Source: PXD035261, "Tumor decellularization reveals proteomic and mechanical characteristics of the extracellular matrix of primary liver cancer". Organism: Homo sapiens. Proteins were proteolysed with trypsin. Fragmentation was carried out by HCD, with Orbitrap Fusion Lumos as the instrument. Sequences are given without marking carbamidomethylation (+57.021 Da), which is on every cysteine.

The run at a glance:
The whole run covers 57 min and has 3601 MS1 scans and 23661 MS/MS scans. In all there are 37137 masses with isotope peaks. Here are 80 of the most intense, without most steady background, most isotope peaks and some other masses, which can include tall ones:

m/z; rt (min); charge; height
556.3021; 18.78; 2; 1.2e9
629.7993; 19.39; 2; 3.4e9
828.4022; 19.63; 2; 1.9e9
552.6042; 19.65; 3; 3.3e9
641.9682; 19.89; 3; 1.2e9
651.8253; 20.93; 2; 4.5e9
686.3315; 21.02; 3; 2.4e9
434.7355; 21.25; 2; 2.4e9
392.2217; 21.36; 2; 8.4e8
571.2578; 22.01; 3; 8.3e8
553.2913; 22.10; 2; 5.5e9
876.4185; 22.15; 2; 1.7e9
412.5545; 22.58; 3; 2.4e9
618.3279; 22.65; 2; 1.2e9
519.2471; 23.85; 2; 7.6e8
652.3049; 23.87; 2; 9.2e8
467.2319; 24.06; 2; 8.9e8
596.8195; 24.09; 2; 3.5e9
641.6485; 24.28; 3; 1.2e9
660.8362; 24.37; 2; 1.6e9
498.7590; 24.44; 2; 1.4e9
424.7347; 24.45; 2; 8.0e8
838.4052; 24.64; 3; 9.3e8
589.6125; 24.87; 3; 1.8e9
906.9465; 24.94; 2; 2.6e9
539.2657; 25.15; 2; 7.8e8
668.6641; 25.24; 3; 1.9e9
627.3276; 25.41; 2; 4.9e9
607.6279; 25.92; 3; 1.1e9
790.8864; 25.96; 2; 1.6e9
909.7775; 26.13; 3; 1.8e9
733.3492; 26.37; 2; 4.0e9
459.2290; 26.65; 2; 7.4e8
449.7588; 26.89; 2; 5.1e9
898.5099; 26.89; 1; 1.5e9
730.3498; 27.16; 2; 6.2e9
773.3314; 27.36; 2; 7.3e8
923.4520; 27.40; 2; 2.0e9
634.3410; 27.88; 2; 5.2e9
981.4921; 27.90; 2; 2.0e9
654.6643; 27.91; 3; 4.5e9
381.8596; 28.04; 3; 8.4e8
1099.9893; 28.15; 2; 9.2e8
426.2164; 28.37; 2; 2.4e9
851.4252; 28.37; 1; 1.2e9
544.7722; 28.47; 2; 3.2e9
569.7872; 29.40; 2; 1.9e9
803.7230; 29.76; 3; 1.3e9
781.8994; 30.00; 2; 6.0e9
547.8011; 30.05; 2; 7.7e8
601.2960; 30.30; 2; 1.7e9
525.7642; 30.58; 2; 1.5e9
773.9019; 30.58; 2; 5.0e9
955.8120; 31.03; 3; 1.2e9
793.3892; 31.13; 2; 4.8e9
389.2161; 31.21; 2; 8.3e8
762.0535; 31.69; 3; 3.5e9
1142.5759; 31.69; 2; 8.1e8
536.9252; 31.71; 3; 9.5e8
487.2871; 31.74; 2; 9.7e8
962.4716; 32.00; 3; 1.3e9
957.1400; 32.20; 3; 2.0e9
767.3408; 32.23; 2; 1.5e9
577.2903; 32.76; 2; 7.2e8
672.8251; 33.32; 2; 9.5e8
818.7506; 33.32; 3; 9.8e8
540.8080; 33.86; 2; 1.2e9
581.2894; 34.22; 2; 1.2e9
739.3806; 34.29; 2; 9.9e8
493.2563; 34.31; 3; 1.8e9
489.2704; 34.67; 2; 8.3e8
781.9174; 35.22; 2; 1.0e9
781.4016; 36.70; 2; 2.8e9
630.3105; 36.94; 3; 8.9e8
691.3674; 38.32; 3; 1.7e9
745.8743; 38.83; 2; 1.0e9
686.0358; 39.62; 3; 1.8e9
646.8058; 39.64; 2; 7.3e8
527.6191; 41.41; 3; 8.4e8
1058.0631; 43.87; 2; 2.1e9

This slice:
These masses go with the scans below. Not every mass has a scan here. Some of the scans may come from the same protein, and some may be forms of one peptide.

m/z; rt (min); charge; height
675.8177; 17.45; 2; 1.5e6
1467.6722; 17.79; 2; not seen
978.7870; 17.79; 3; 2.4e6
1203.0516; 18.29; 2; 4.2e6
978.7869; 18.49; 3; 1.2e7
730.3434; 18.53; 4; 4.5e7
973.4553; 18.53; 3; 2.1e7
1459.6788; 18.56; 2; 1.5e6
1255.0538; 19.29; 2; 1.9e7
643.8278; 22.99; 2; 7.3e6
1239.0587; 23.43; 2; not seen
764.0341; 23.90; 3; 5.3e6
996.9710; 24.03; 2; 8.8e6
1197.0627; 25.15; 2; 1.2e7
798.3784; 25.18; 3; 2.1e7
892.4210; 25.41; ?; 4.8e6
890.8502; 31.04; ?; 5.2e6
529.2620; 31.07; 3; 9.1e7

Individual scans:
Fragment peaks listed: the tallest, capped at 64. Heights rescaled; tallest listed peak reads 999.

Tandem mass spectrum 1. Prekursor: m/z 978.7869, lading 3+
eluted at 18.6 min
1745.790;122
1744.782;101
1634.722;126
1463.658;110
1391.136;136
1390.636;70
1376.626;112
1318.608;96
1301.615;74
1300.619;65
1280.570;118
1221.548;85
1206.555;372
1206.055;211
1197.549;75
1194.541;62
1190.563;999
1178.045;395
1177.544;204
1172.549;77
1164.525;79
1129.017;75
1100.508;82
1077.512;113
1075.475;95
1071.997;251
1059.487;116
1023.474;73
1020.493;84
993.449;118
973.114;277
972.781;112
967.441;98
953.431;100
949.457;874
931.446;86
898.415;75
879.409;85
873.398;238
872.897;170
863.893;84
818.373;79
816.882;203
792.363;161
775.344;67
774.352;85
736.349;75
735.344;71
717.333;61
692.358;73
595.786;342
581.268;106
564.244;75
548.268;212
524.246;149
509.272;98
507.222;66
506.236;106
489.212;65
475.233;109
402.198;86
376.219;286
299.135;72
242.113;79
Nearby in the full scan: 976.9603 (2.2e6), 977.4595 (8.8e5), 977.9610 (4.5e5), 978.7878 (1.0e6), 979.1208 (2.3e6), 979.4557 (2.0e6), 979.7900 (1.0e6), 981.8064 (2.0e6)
Ions assigned: none
Match: not identified

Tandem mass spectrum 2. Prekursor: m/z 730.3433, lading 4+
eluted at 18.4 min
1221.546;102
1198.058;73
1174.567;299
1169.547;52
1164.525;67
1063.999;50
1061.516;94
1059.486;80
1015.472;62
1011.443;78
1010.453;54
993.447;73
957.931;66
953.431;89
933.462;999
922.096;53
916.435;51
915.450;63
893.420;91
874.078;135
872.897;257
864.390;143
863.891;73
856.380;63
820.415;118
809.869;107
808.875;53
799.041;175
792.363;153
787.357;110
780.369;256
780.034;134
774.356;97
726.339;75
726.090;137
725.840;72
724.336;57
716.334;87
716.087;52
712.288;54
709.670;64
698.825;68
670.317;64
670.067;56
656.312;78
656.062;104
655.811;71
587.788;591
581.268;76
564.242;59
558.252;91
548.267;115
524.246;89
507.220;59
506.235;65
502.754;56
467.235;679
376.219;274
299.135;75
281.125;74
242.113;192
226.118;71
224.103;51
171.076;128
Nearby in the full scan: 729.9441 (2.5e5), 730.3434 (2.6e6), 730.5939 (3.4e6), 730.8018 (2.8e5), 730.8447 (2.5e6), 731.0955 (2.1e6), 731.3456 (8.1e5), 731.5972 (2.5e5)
Ions assigned: 376.219 y4, 548.267 y6 +GD, 820.415 y9 +GSK, 933.462 y10 +P[Oxidation], 467.235 y10^2+, 502.754 y11^2+ +A, 1061.516 y12 +G, 1174.567 y13 +P[Oxidation], 587.788 y13^2+, 724.336 y16^2+ +SGE, 809.869 y18^2+ +GN, 1015.472 y22^2+, 1063.999 y23^2+ +P, 709.670 y23^3+, 1169.547 y26^2+ +PGG, 780.034 y26^3+, 1198.058 y27^2+ +G, 799.041 y27^3+, 874.078 y29^3+ +PQ, 670.067 y30^4+ +G, 922.096 y31^3+ +S, 716.087 y32^4+ +P, 242.113 b3 +GPS, 299.135 b4 +G, 524.246 b6 +PQ, 581.268 b7 +G, 792.363 b10 +PGG, 1059.486 b13 +PP[Oxidation]G, 872.897 b20^2+, 957.931 b22^2+ +P[Oxidation]G, 993.447 b23^2+ +A, 915.450 y10-H2O, 916.435 y10-NH3, 224.103 b3-H2O, 281.125 b4-H2O, 506.235 b6-H2O, 507.220 b6-NH3, 564.242 b7-NH3, 774.356 b10-H2O, 670.317 b16-H2O^2+, 863.891 b20-H2O^2+, 864.390 b20-NH3^2+, 725.840 precursor-H2O^4+, 726.090 precursor-NH3^4+, 171.076 internal-P[Oxidation]G, 226.118 internal-PQ, 558.252 internal-P[Oxidation]GSKGD, 716.334 y32^4+ M+1, 726.339 precursor-NH3^4+ M+1, 780.369 y26^3+ M+1
Match: GPSGPQGPGGPP[Oxidation]GP[Oxidation]KGNSGEP[Oxidation]GAP[Oxidation]GSKGDTGAK
Conf.: 70%
Not ruled out: none close
Source protein: Collagen alpha-1(I) chain (COL1A1, P02452), if the peptide is right

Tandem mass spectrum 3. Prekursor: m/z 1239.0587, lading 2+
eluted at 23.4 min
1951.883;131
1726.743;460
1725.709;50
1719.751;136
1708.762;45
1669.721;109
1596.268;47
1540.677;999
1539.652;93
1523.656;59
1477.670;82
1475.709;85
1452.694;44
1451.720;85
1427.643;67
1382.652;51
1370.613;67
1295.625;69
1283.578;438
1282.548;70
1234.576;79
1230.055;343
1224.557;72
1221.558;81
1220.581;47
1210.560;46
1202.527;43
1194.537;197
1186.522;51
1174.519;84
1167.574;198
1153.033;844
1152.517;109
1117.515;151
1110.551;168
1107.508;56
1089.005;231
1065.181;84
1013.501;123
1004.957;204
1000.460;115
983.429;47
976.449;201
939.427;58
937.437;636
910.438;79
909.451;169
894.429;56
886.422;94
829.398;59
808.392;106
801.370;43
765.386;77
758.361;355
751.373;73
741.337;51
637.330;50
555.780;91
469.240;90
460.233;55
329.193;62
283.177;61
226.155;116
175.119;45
Ions assigned: 175.119 y1 +R, 329.193 y3 +GP, 460.233 y4 +M, 758.361 y7 +P[Oxidation]GQ, 829.398 y8 +A, 886.422 y9 +G, 1000.460 y10 +N, 1186.522 y12 +GE, 1283.578 y13 +P, 1370.613 y14 +S, 1427.643 y15 +G, 1540.677 y16 +P[Oxidation], 1669.721 y17 +E, 1726.743 y18 +G, 1951.883 y20 +PK, 976.449 y20^2+, 1004.957 y21^2+ +G, 1089.005 y23^2+ +PA, 1117.515 y24^2+ +G, 1153.033 y25^2+ +A, 751.373 b9, 808.392 b10 +G, 937.437 b11 +E, 1107.508 b13 +P[Oxidation]G, 1194.537 b14 +S, 1719.751 b20, 741.337 y7-NH3, 983.429 y10-NH3, 1523.656 y16-NH3, 1230.055 precursor-H2O^2+, 226.155 internal-PK, 283.177 internal-GPK
Match: GDAGPAGPKGEP[Oxidation]GSPGENGAP[Oxidation]GQMGPR
Conf.: 75%
Not ruled out: none close
Source protein: Collagen alpha-1(I) chain (COL1A1, P02452), if the peptide is right

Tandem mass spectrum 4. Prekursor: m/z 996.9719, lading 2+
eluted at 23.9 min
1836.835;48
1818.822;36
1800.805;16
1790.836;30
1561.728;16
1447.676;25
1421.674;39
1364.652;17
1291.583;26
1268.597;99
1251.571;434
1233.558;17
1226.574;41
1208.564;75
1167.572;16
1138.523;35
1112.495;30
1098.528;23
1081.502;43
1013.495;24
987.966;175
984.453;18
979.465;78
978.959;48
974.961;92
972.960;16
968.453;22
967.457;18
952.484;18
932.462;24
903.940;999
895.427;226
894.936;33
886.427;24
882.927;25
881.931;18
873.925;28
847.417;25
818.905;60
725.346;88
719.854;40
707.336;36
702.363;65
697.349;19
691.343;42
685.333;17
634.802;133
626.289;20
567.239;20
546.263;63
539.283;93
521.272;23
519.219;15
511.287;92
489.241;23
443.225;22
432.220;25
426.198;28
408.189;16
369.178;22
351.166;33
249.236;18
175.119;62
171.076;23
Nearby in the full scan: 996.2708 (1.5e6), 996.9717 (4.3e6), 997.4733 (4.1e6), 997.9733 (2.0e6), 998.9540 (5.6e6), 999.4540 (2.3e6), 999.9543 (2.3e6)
Ions assigned: 175.119 y1 +R, 432.220 y4 +P[Oxidation]GS, 489.241 y5 +G, 546.263 y6 +G, 702.363 y7 +R, 1098.528 y11, 1268.597 y13 +P[Oxidation]G, 634.802 y13^2+, 691.343 y14^2+ +L, 719.854 y15^2+ +G, 818.905 y17^2+ +PT, 847.417 y18^2+ +G, 903.940 y19^2+ +P[Oxidation], 968.453 y20^2+ +E, 725.346 b8, 1291.583 b14, 1447.676 b15 +R, 1561.728 b17 +GG, 1818.822 b20 +P[Oxidation]GS, 685.333 y7-NH3, 984.453 y10-NH3, 1081.502 y11-NH3, 1138.523 y12-NH3, 1251.571 y13-NH3, 626.289 y13-NH3^2+, 1364.652 y14-NH3, 1421.674 y15-NH3, 894.936 y19-H2O^2+, 707.336 b8-H2O, 1800.805 b20-H2O, 697.349 a8, 1790.836 a20, 987.966 precursor-H2O^2+, 171.076 internal-P[Oxidation]G, 369.178 internal-P[Oxidation]GPT, 426.198 internal-P[Oxidation]GPTG, 539.283 internal-P[Oxidation]GPTGL, 567.239 internal-P[Oxidation]GPP[Oxidation]GE
Match: GEP[Oxidation]GPTGLP[Oxidation]GPP[Oxidation]GERGGP[Oxidation]GSR
Conf.: 75%
Not ruled out: none close
Source protein: Collagen alpha-1(I) chain (COL1A1, P02452), if the peptide is right

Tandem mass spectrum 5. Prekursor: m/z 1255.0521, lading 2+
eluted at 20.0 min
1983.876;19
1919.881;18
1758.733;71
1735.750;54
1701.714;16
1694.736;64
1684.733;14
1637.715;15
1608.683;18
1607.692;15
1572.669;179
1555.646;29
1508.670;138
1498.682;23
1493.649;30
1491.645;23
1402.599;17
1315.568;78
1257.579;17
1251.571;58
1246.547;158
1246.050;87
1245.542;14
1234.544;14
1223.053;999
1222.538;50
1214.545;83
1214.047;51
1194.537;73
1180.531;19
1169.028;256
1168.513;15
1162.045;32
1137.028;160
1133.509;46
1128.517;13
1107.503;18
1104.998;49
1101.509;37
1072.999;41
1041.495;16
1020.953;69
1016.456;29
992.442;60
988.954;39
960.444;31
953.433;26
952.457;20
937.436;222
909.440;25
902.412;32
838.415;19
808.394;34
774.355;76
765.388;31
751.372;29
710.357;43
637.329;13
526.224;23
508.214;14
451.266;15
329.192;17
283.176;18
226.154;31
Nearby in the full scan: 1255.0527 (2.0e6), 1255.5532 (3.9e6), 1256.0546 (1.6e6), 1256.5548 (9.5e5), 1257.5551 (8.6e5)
Ions assigned: 329.192 y3 +GPR, 774.355 y7, 902.412 y9 +GA, 1016.456 y10 +N, 1315.568 y13 +P[Oxidation]GE, 1402.599 y14 +S, 1572.669 y16 +P[Oxidation]G, 1701.714 y17 +E, 1758.733 y18 +G, 1983.876 y20 +PK, 992.442 y20^2+, 1020.953 y21^2+ +G, 1104.998 y23^2+ +PA, 1133.509 y24^2+ +G, 1169.028 y25^2+ +A, 526.224 b7, 751.372 b9 +PK, 808.394 b10 +G, 937.436 b11 +E, 1107.503 b13 +P[Oxidation]G, 1194.537 b14 +S, 1493.649 b17 +P[Oxidation]GE, 1607.692 b18 +N, 1735.750 b20 +GA, 710.357 y7-CH4SO, 838.415 y9-CH4SO, 952.457 y10-CH4SO, 1251.571 y13-CH4SO, 1508.670 y16-CH4SO, 1555.646 y16-NH3, 1637.715 y17-CH4SO, 1694.736 y18-CH4SO, 1919.881 y20-CH4SO, 960.444 y20-CH4SO^2+, 988.954 y21-CH4SO^2+, 1072.999 y23-CH4SO^2+, 1101.509 y24-CH4SO^2+, 1137.028 y25-CH4SO^2+, 508.214 b7-H2O, 909.440 a11, 1223.053 precursor-CH4SO^2+, 1246.050 precursor-H2O^2+, 1246.547 precursor-NH3^2+, 226.154 internal-PK, 283.176 internal-GPK, 451.266 internal-PAGPK, 1608.683 b18 M+1
Match: GDAGPAGPKGEP[Oxidation]GSP[Oxidation]GENGAP[Oxidation]GQM[Oxidation]GPR
Conf.: 70%
Not ruled out: none close
Source protein: Collagen alpha-1(I) chain (COL1A1, P02452), if the peptide is right

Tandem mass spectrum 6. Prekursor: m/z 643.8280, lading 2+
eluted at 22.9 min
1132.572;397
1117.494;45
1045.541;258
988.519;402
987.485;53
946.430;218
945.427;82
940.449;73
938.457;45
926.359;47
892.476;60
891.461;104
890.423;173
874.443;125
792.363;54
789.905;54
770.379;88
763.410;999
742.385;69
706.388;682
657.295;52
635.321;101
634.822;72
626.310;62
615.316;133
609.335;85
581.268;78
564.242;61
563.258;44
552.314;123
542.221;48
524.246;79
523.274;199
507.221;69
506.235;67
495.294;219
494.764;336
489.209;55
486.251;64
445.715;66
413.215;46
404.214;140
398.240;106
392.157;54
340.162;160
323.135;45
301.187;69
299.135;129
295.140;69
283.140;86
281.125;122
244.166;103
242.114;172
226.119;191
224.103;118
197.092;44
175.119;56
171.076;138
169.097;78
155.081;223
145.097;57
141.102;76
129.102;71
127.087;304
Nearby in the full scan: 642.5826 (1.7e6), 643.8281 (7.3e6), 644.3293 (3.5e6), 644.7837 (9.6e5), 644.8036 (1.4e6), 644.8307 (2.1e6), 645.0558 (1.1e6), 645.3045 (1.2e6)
Ions assigned: 244.166 y2 +PK, 301.187 y3 +G, 398.240 y4 +P, 495.294 y5 +P, 552.314 y6 +G, 609.335 y7 +G, 706.388 y8 +P, 763.410 y9 +G, 891.461 y10 +Q, 988.519 y11 +P, 494.764 y11^2+, 1045.541 y12 +G, 523.274 y12^2+, 1132.572 y13 +S, 615.316 y14^2+ +P, 155.081 b2 +GP, 242.114 b3 +S, 299.135 b4 +G, 524.246 b6 +PQ, 581.268 b7 +G, 792.363 b10 +PGG, 129.102 y1-H2O, 874.443 y10-NH3, 486.251 y11-NH3^2+, 224.103 b3-H2O, 281.125 b4-H2O, 506.235 b6-H2O, 507.221 b6-NH3, 563.258 b7-H2O, 564.242 b7-NH3, 127.087 a2, 634.822 precursor-H2O^2+, 635.321 precursor-NH3^2+, 226.119 internal-PQ, 283.140 internal-GPQ, 340.162 internal-GPQG
Match: GPSGPQGPGGPPGPK
Conf.: 99%
Not ruled out: none close
Source protein: Collagen alpha-1(I) chain (COL1A1, P02452)

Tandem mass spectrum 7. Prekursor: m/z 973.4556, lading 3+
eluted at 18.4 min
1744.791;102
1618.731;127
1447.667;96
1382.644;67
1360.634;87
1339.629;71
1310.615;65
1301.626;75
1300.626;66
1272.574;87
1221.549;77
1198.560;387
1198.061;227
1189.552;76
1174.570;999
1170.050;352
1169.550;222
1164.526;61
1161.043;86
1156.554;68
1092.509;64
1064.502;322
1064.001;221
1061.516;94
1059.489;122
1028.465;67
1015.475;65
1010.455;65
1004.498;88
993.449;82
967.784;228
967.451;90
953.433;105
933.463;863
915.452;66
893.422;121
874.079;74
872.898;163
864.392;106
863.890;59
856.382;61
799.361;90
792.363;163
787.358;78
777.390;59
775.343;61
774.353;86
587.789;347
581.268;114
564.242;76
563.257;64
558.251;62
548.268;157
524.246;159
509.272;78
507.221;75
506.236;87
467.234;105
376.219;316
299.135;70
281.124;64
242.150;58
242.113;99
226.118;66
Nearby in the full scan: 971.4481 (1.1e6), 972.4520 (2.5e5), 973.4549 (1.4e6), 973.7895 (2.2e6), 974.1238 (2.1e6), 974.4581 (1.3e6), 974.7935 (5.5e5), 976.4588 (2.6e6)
Compared with scan 6, the neutral mass is about 1631.70 Da heavier. Shared peaks include scan 6's b3, b4, b6, b7 and b10. Moved by the same mass, divided by the ion's charge: scan 6's y11^2+ to 1310.615 (y29^2+ here).
Ions assigned: 376.219 y4, 548.268 y6 +GD, 933.463 y10, 467.234 y10^2+, 1004.498 y11 +A, 1061.516 y12 +G, 1174.570 y13 +P[Oxidation], 587.789 y13^2+, 1360.634 y15 +GE, 1447.667 y16 +S, 1618.731 y18 +GN, 1015.475 y22^2+, 1064.001 y23^2+ +P, 1092.509 y24^2+ +G, 1169.550 y26^2+ +PG, 1198.061 y27^2+ +G, 1310.615 y29^2+ +PQ, 1382.644 y31^2+ +SG, 242.113 b3 +GPS, 299.135 b4 +G, 524.246 b6 +PQ, 581.268 b7 +G, 792.363 b10 +PGG, 1059.489 b13 +PP[Oxidation]G, 1300.626 b15 +P[Oxidation]K, 1744.791 b20, 872.898 b20^2+, 993.449 b23^2+ +P[Oxidation]GA, 915.452 y10-H2O, 1156.554 y13-H2O, 1161.043 y26-NH3^2+, 1189.552 y27-NH3^2+, 281.124 b4-H2O, 506.236 b6-H2O, 507.221 b6-NH3, 563.257 b7-H2O, 564.242 b7-NH3, 774.353 b10-H2O, 775.343 b10-NH3, 1339.629 b16-H2O, 863.890 b20-H2O^2+, 864.392 b20-NH3^2+, 967.451 precursor-H2O^3+, 967.784 precursor-NH3^3+, 226.118 internal-PQ, 242.150 internal-P[Oxidation]K, 509.272 internal-PP[Oxidation]GP[Oxidation]K, 558.251 internal-P[Oxidation]GSKGD, 1064.502 y23^2+ M+1, 1170.050 y26^2+ M+1, 1198.560 y27^2+ M+1, 1301.626 b15 M+1
Match: GPSGPQGPGGPP[Oxidation]GP[Oxidation]KGNSGEP[Oxidation]GAP[Oxidation]GSKGDTGAK
Conf.: 70%
Not ruled out: none close
Source protein: Collagen alpha-1(I) chain (COL1A1, P02452), if the peptide is right

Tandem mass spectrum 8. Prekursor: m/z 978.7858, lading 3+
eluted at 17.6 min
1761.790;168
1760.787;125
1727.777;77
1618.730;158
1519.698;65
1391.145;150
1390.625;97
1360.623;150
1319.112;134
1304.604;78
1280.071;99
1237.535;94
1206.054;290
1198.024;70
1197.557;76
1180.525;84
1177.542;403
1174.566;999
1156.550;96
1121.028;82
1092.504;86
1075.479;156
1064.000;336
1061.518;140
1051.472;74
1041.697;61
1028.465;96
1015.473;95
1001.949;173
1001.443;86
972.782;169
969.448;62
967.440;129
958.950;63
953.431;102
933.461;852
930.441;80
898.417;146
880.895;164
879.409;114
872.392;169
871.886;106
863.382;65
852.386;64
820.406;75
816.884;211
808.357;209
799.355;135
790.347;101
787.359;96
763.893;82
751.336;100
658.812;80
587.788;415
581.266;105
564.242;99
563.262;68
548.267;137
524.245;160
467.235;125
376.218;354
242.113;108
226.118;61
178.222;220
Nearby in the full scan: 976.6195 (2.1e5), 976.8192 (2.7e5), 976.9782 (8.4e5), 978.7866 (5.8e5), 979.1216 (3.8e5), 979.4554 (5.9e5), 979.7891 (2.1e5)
Against scan 6, the neutral mass is about 1647.69 Da heavier. The peaks in common include scan 6's b3, b6 and b7.
Ions assigned: 376.218 y4, 548.267 y6 +GD, 933.461 y10, 467.235 y10^2+, 1061.518 y12 +GA, 1174.566 y13 +P[Oxidation], 587.788 y13^2+, 1360.623 y15 +GE, 1618.730 y18 +GNS, 930.441 y20^2+ +P[Oxidation]K, 958.950 y21^2+ +G, 1015.473 y22^2+ +P[Oxidation], 1064.000 y23^2+ +P, 1092.504 y24^2+ +G, 1121.028 y25^2+ +G, 1177.542 y26^2+ +P[Oxidation], 1206.054 y27^2+ +G, 898.417 y30^3+ +GPQ, 1390.625 y31^2+ +S, 242.113 b3 +GPS, 524.245 b6 +GPQ, 581.266 b7 +G, 751.336 b9 +P[Oxidation]G, 808.357 b10 +G, 1075.479 b13 +PP[Oxidation]G, 658.812 b15^2+ +P[Oxidation]K, 1760.787 b20, 880.895 b20^2+, 1001.443 b23^2+ +P[Oxidation]GA, 1280.071 b29^2+, 1156.550 y13-H2O, 564.242 b7-NH3, 790.347 b10-H2O, 871.886 b20-H2O^2+, 972.782 precursor-H2O^3+, 226.118 internal-PQ, 872.392 b20-H2O^2+ M+1, 1001.949 b23^2+ M+1, 1761.790 b20 M+1
Match: GPSGPQGP[Oxidation]GGPP[Oxidation]GP[Oxidation]KGNSGEP[Oxidation]GAP[Oxidation]GSKGDTGAK
Conf.: 75%
Not ruled out: none close
Source protein: Collagen alpha-1(I) chain (COL1A1, P02452), if the peptide is right

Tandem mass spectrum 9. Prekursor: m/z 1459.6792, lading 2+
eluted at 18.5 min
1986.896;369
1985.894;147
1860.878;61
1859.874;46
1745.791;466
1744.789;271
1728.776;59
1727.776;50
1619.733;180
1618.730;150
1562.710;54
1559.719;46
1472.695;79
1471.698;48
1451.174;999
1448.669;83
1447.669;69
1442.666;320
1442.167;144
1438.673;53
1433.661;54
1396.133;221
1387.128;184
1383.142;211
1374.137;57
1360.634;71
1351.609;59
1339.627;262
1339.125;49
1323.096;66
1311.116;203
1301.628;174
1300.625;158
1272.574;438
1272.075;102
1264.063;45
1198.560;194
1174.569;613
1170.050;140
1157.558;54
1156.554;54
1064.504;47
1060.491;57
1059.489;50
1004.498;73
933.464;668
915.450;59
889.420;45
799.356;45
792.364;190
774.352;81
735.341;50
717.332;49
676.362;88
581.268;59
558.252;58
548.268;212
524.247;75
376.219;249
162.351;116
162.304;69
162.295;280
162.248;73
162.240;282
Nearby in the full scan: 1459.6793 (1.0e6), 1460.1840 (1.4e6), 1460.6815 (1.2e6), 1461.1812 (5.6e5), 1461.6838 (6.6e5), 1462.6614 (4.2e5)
Compared with scan 6, this peptide measures about 1631.70 Da heavier. Recurring here: scan 6's b6, b7 and b10. Shifted by that mass, divided by the ion's charge: that scan's y12^2+ to 1339.125 (y30^2+ here).
Ions assigned: 376.219 y4, 548.268 y6 +GD, 676.362 y7 +K, 933.464 y10 +P[Oxidation]GS, 1004.498 y11 +A, 1174.569 y13 +P[Oxidation]G, 1360.634 y15 +GE, 1447.669 y16 +S, 1618.730 y18 +GN, 1859.874 y20 +P[Oxidation]K, 1339.125 y30^2+, 524.247 b6, 581.268 b7 +G, 735.341 b9 +PG, 792.364 b10 +G, 889.420 b11 +P, 1059.489 b13 +P[Oxidation]G, 1300.625 b15 +P[Oxidation]K, 1471.698 b17 +GN, 1744.789 b20 +SGE, 1985.894 b23 +P[Oxidation]GA, 1272.075 b29^2+, 915.450 y10-H2O, 1156.554 y13-H2O, 1374.137 y31-NH3^2+, 717.332 b9-H2O, 774.352 b10-H2O, 1339.627 b16-H2O, 1727.776 b20-NH3, 1451.174 precursor-NH3^2+, 558.252 internal-P[Oxidation]GSKGD, 1060.491 b13 M+1, 1157.558 y13-H2O M+1, 1301.628 b15 M+1, 1448.669 y16 M+1, 1472.695 b17 M+1, 1619.733 y18 M+1, 1728.776 b20-NH3 M+1, 1745.791 b20 M+1, 1860.878 y20 M+1
Match: GPSGPQGPGGPP[Oxidation]GP[Oxidation]KGNSGEP[Oxidation]GAP[Oxidation]GSKGDTGAK
Conf.: 70%
Not ruled out: none close
Source protein: Collagen alpha-1(I) chain (COL1A1, P02452), if the peptide is right

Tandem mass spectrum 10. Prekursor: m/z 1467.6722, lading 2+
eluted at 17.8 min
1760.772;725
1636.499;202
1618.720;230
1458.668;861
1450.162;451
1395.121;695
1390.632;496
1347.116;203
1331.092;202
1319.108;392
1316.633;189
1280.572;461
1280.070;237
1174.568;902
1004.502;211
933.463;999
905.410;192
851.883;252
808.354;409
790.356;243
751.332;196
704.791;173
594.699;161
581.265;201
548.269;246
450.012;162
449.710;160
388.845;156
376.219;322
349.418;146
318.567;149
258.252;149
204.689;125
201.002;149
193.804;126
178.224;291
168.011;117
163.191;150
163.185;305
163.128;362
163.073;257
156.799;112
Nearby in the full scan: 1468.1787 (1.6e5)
Ions assigned: 376.219 y4, 548.269 y6 +GD, 933.463 y10, 1004.502 y11 +A, 1174.568 y13 +P[Oxidation]G, 1618.720 y18, 1347.116 y30^2+, 1390.632 y31^2+ +S, 581.265 b7, 751.332 b9 +P[Oxidation]G, 808.354 b10 +G, 905.410 b11 +P, 1316.633 b15, 1760.772 b20, 1280.070 b29^2+, 790.356 b10-H2O, 1458.668 precursor-H2O^2+, 1280.572 b29^2+ M+1
Match: GPSGPQGP[Oxidation]GGPP[Oxidation]GP[Oxidation]KGNSGEP[Oxidation]GAP[Oxidation]GSKGDTGAK
Conf.: 30%
Not ruled out: GPSGPQGP[Oxidation]GGP[Oxidation]P[Oxidation]GPKGNSGEP[Oxidation]GAP[Oxidation]GSKGDTGAK (5%)
The peaks do not settle the modification site.
Source protein: Collagen alpha-1(I) chain (COL1A1, P02452), if the peptide is right

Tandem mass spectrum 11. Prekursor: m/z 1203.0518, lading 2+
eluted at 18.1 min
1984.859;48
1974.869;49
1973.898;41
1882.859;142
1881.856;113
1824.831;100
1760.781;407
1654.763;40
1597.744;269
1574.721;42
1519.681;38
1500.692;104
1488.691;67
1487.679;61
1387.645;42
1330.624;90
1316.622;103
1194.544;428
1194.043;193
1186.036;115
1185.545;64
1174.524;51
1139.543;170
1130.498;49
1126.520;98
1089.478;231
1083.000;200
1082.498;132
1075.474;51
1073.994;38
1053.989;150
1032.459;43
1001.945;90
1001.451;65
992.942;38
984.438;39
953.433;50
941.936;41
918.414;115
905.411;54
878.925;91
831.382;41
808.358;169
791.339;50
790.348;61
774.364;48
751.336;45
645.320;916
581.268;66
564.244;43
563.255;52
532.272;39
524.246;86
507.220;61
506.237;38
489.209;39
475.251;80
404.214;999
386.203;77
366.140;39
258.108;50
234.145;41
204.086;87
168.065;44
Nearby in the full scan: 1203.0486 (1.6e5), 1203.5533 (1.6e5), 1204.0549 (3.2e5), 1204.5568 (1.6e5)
Compared with scan 6, this peptide measures about 1118.45 Da heavier. Recurring here: scan 6's b6 and b7. Shifted by that mass, divided by the ion's charge: that scan's y8 to 1824.831 (y20 here), y9 to 1881.856 (y21 here), y11^2+ to 1053.989 (y23^2+ here), y12^2+ to 1082.498 (y24^2+ here).
Ions assigned: 234.145 y2 +SK, 404.214 y4 +P[Oxidation]G, 475.251 y5 +A, 532.272 y6 +G, 645.320 y7 +P[Oxidation], 774.364 y8 +E, 831.382 y9 +G, 918.414 y10 +S, 1032.459 y11 +N, 1089.478 y12 +G, 1330.624 y14 +P[Oxidation]K, 1387.645 y15 +G, 1500.692 y16 +P[Oxidation], 1597.744 y17 +P, 1654.763 y18 +G, 1824.831 y20 +P[Oxidation]G, 1881.856 y21 +G, 1053.989 y23^2+ +PQ, 1082.498 y24^2+ +G, 524.246 b6, 581.268 b7 +G, 751.336 b9 +P[Oxidation]G, 808.358 b10 +G, 905.411 b11 +P, 1075.474 b13 +P[Oxidation]G, 1316.622 b15 +P[Oxidation]K, 1487.679 b17 +GN, 1574.721 b18 +S, 1760.781 b20 +GE, 1001.451 b23^2+ +P[Oxidation]GA, 386.203 y4-H2O, 1073.994 y24-NH3^2+, 506.237 b6-H2O, 507.220 b6-NH3, 563.255 b7-H2O, 564.244 b7-NH3, 790.348 b10-H2O, 1984.859 b23-NH3, 992.942 b23-NH3^2+, 1194.043 precursor-H2O^2+, 1194.544 precursor-NH3^2+, 258.108 internal-P[Oxidation]GS, 1001.945 b23^2+ M+1, 1083.000 y24^2+ M+1, 1488.691 b17 M+1, 1882.859 y21 M+1
Match: GPSGPQGP[Oxidation]GGPP[Oxidation]GP[Oxidation]KGNSGEP[Oxidation]GAP[Oxidation]GSK
Conf.: 75%
Not ruled out: none close
Source protein: Collagen alpha-1(I) chain (COL1A1, P02452), if the peptide is right

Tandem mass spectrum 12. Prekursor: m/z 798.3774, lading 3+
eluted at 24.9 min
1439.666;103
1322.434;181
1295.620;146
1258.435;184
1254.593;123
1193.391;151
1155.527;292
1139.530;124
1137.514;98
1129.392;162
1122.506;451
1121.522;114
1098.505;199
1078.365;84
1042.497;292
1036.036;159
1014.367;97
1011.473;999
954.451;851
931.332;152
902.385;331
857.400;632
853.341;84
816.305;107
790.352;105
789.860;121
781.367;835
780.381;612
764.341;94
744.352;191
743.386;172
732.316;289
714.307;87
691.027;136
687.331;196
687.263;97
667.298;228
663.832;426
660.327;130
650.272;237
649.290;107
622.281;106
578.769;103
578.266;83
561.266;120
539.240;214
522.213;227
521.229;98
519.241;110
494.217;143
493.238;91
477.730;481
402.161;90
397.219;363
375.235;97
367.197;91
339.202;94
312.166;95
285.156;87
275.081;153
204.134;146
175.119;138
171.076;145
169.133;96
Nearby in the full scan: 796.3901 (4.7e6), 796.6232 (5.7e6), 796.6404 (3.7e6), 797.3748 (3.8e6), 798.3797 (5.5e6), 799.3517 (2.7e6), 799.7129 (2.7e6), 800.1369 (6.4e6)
Ions assigned: none
Match: unknown

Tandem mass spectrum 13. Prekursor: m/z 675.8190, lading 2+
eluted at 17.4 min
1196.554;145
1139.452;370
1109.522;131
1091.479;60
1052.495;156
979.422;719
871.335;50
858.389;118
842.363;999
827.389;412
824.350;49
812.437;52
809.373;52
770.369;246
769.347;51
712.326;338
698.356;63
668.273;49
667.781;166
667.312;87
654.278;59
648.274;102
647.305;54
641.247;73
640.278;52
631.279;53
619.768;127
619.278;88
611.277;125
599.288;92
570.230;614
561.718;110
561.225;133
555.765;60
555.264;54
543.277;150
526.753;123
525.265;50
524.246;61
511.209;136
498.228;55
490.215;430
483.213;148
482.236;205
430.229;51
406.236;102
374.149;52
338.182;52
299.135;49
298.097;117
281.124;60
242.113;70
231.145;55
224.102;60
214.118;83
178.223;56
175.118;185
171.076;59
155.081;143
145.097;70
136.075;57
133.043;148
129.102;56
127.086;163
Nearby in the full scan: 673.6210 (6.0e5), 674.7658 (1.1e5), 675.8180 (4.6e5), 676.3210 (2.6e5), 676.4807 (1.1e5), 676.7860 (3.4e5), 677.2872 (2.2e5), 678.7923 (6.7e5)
Relative to scan 6, the neutral mass is about 63.98 Da heavier. The peaks in common include that scan's b2, b3, b4 and b6. Shifted by that mass, divided by the ion's charge: that scan's y8 to 770.369, y9 to 827.389, y11 to 1052.495, y11^2+ to 526.753, y12 to 1109.522.
Ions assigned: 430.229 y4, 543.277 y5 +P[Oxidation], 770.369 y8 +P[Oxidation]GG, 827.389 y9 +G, 1052.495 y11 +PQ, 526.753 y11^2+, 1109.522 y12 +G, 555.264 y12^2+, 1196.554 y13 +S, 647.305 y14^2+ +P, 155.081 b2 +GP, 242.113 b3 +S, 299.135 b4 +G, 524.246 b6 +PQ, 1091.479 b13, 129.102 y1-H2O, 224.102 b3-H2O, 281.124 b4-H2O, 127.086 a2, 214.118 a3, 555.765 y12^2+ M+1
Match: GPSGPQGP[Oxidation]GGP[Oxidation]P[Oxidation]GP[Oxidation]K
Conf.: 70%
Not ruled out: none close
Source protein: Collagen alpha-1(I) chain (COL1A1, P02452), if the peptide is right

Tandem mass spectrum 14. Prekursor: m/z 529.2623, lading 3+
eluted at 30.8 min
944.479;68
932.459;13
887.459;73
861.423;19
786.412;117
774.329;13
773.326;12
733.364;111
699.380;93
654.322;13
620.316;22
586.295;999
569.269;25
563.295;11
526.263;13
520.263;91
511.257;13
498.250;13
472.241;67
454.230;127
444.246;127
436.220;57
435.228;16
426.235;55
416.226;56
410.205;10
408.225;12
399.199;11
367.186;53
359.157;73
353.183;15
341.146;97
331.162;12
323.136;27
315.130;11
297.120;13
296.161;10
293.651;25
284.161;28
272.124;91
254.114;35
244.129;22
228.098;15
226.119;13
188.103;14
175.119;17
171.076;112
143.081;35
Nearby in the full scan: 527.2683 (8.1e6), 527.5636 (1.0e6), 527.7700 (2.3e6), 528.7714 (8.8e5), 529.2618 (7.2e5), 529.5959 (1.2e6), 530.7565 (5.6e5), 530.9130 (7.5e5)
Ions assigned: 175.119 y1 +R, 416.226 y4 +P[Oxidation]GA, 563.295 y5 +F, 620.316 y6 +G, 733.364 y7 +P[Oxidation], 367.186 y7^2+, 861.423 y9 +GA, 932.459 y10 +A, 654.322 b8, 399.199 y4-NH3
Match: GANGAP[Oxidation]GIAGAP[Oxidation]GFP[Oxidation]GAR
Conf.: 35%
Not ruled out: none close
Source protein: Collagen alpha-1(I) chain (COL1A1, P02452), if the peptide is right

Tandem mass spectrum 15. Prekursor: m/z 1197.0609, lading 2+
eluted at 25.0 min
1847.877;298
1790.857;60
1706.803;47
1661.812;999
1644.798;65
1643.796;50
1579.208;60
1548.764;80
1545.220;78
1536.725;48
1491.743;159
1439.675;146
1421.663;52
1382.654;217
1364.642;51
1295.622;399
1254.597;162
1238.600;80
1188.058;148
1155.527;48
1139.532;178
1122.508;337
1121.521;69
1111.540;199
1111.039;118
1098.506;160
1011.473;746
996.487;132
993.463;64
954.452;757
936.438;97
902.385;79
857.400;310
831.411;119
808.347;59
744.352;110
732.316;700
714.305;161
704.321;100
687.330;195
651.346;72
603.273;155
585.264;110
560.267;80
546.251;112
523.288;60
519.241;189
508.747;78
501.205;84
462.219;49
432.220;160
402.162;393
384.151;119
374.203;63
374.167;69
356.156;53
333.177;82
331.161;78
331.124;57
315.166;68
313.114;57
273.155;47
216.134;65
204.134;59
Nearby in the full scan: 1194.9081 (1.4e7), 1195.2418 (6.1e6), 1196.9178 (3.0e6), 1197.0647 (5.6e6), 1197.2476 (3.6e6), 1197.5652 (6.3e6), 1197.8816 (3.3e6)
Ions assigned: none
Match: unknown

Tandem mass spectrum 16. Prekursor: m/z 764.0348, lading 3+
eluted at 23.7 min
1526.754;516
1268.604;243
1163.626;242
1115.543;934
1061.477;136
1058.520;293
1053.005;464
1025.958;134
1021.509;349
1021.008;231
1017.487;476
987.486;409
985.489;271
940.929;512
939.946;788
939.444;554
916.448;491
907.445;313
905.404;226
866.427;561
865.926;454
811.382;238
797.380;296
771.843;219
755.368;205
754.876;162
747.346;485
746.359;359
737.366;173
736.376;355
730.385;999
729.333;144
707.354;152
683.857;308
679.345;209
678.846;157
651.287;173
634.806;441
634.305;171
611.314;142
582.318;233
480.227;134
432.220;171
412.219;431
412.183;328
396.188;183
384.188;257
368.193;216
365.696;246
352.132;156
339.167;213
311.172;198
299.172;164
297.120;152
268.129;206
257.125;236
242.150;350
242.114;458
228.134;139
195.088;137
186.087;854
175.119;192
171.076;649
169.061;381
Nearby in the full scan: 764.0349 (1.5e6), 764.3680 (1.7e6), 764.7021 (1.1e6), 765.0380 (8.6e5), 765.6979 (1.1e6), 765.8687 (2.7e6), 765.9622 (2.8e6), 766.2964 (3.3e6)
Ions assigned: 175.119 y1 +R, 432.220 y4 +AGE, 730.385 y7 +P[Oxidation]GK, 365.696 y7^2+, 916.448 y9 +GE, 987.486 y10 +A, 1058.520 y11 +A, 1115.543 y12 +G, 678.846 y14^2+ +P[Oxidation]K, 707.354 y15^2+ +G, 1526.754 y16 +P[Oxidation], 865.926 y18^2+ +GF, 939.444 y19^2+ +M[Oxidation], 1017.487 y21^2+ +GV, 1053.005 y22^2+ +A, 186.087 b2 +GQ, 257.125 b3 +A, 754.876 y16-H2O^2+, 755.368 y16-NH3^2+, 907.445 y19-CH4SO^2+, 985.489 y21-CH4SO^2+, 1021.008 y22-CH4SO^2+, 169.061 b2-NH3, 297.120 b4-NH3, 396.188 b5-NH3, 171.076 internal-P[Oxidation]G, 228.134 internal-AGV, 242.150 internal-P[Oxidation]K, 299.172 internal-GP[Oxidation]K, 352.132 internal-M[Oxidation]GF, 412.219 internal-P[Oxidation]GP[Oxidation]K, 679.345 y14^2+ M+1, 866.427 y18^2+ M+1, 939.946 y19^2+ M+1, 1021.509 y22-CH4SO^2+ M+1
Match: GQAGVM[Oxidation]GFP[Oxidation]GP[Oxidation]KGAAGEP[Oxidation]GKAGER
Conf.: 75%
Not ruled out: none close
Source protein: Collagen alpha-1(I) chain (COL1A1, P02452), if the peptide is right

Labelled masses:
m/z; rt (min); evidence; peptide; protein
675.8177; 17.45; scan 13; GPSGPQGP[Oxidation]GGP[Oxidation]P[Oxidation]GP[Oxidation]K (uncertain); COL1A1, if the peptide is right
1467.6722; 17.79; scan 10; GPSGPQGP[Oxidation]GGPP[Oxidation]GP[Oxidation]KGNSGEP[Oxidation]GAP[Oxidation]GSKGDTGAK (only a guess); COL1A1, if the peptide is right
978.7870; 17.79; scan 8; GPSGPQGP[Oxidation]GGPP[Oxidation]GP[Oxidation]KGNSGEP[Oxidation]GAP[Oxidation]GSKGDTGAK (uncertain); COL1A1, if the peptide is right
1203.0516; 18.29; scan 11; GPSGPQGP[Oxidation]GGPP[Oxidation]GP[Oxidation]KGNSGEP[Oxidation]GAP[Oxidation]GSK (uncertain); COL1A1, if the peptide is right
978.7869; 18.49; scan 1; unassigned; -
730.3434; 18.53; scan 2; GPSGPQGPGGPP[Oxidation]GP[Oxidation]KGNSGEP[Oxidation]GAP[Oxidation]GSKGDTGAK (uncertain); COL1A1, if the peptide is right
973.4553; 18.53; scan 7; GPSGPQGPGGPP[Oxidation]GP[Oxidation]KGNSGEP[Oxidation]GAP[Oxidation]GSKGDTGAK (uncertain); COL1A1, if the peptide is right
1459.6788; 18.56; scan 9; GPSGPQGPGGPP[Oxidation]GP[Oxidation]KGNSGEP[Oxidation]GAP[Oxidation]GSKGDTGAK (uncertain); COL1A1, if the peptide is right
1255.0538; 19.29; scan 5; GDAGPAGPKGEP[Oxidation]GSP[Oxidation]GENGAP[Oxidation]GQM[Oxidation]GPR (uncertain); COL1A1, if the peptide is right
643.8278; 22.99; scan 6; GPSGPQGPGGPPGPK; COL1A1
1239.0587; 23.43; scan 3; GDAGPAGPKGEP[Oxidation]GSPGENGAP[Oxidation]GQMGPR (uncertain); COL1A1, if the peptide is right
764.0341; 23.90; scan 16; GQAGVM[Oxidation]GFP[Oxidation]GP[Oxidation]KGAAGEP[Oxidation]GKAGER (uncertain); COL1A1, if the peptide is right
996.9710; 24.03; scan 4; GEP[Oxidation]GPTGLP[Oxidation]GPP[Oxidation]GERGGP[Oxidation]GSR (uncertain); COL1A1, if the peptide is right
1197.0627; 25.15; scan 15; unassigned; -
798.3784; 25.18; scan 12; unassigned; -
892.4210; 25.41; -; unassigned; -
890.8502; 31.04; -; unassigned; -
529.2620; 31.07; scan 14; GANGAP[Oxidation]GIAGAP[Oxidation]GFP[Oxidation]GAR (only a guess); COL1A1, if the peptide is right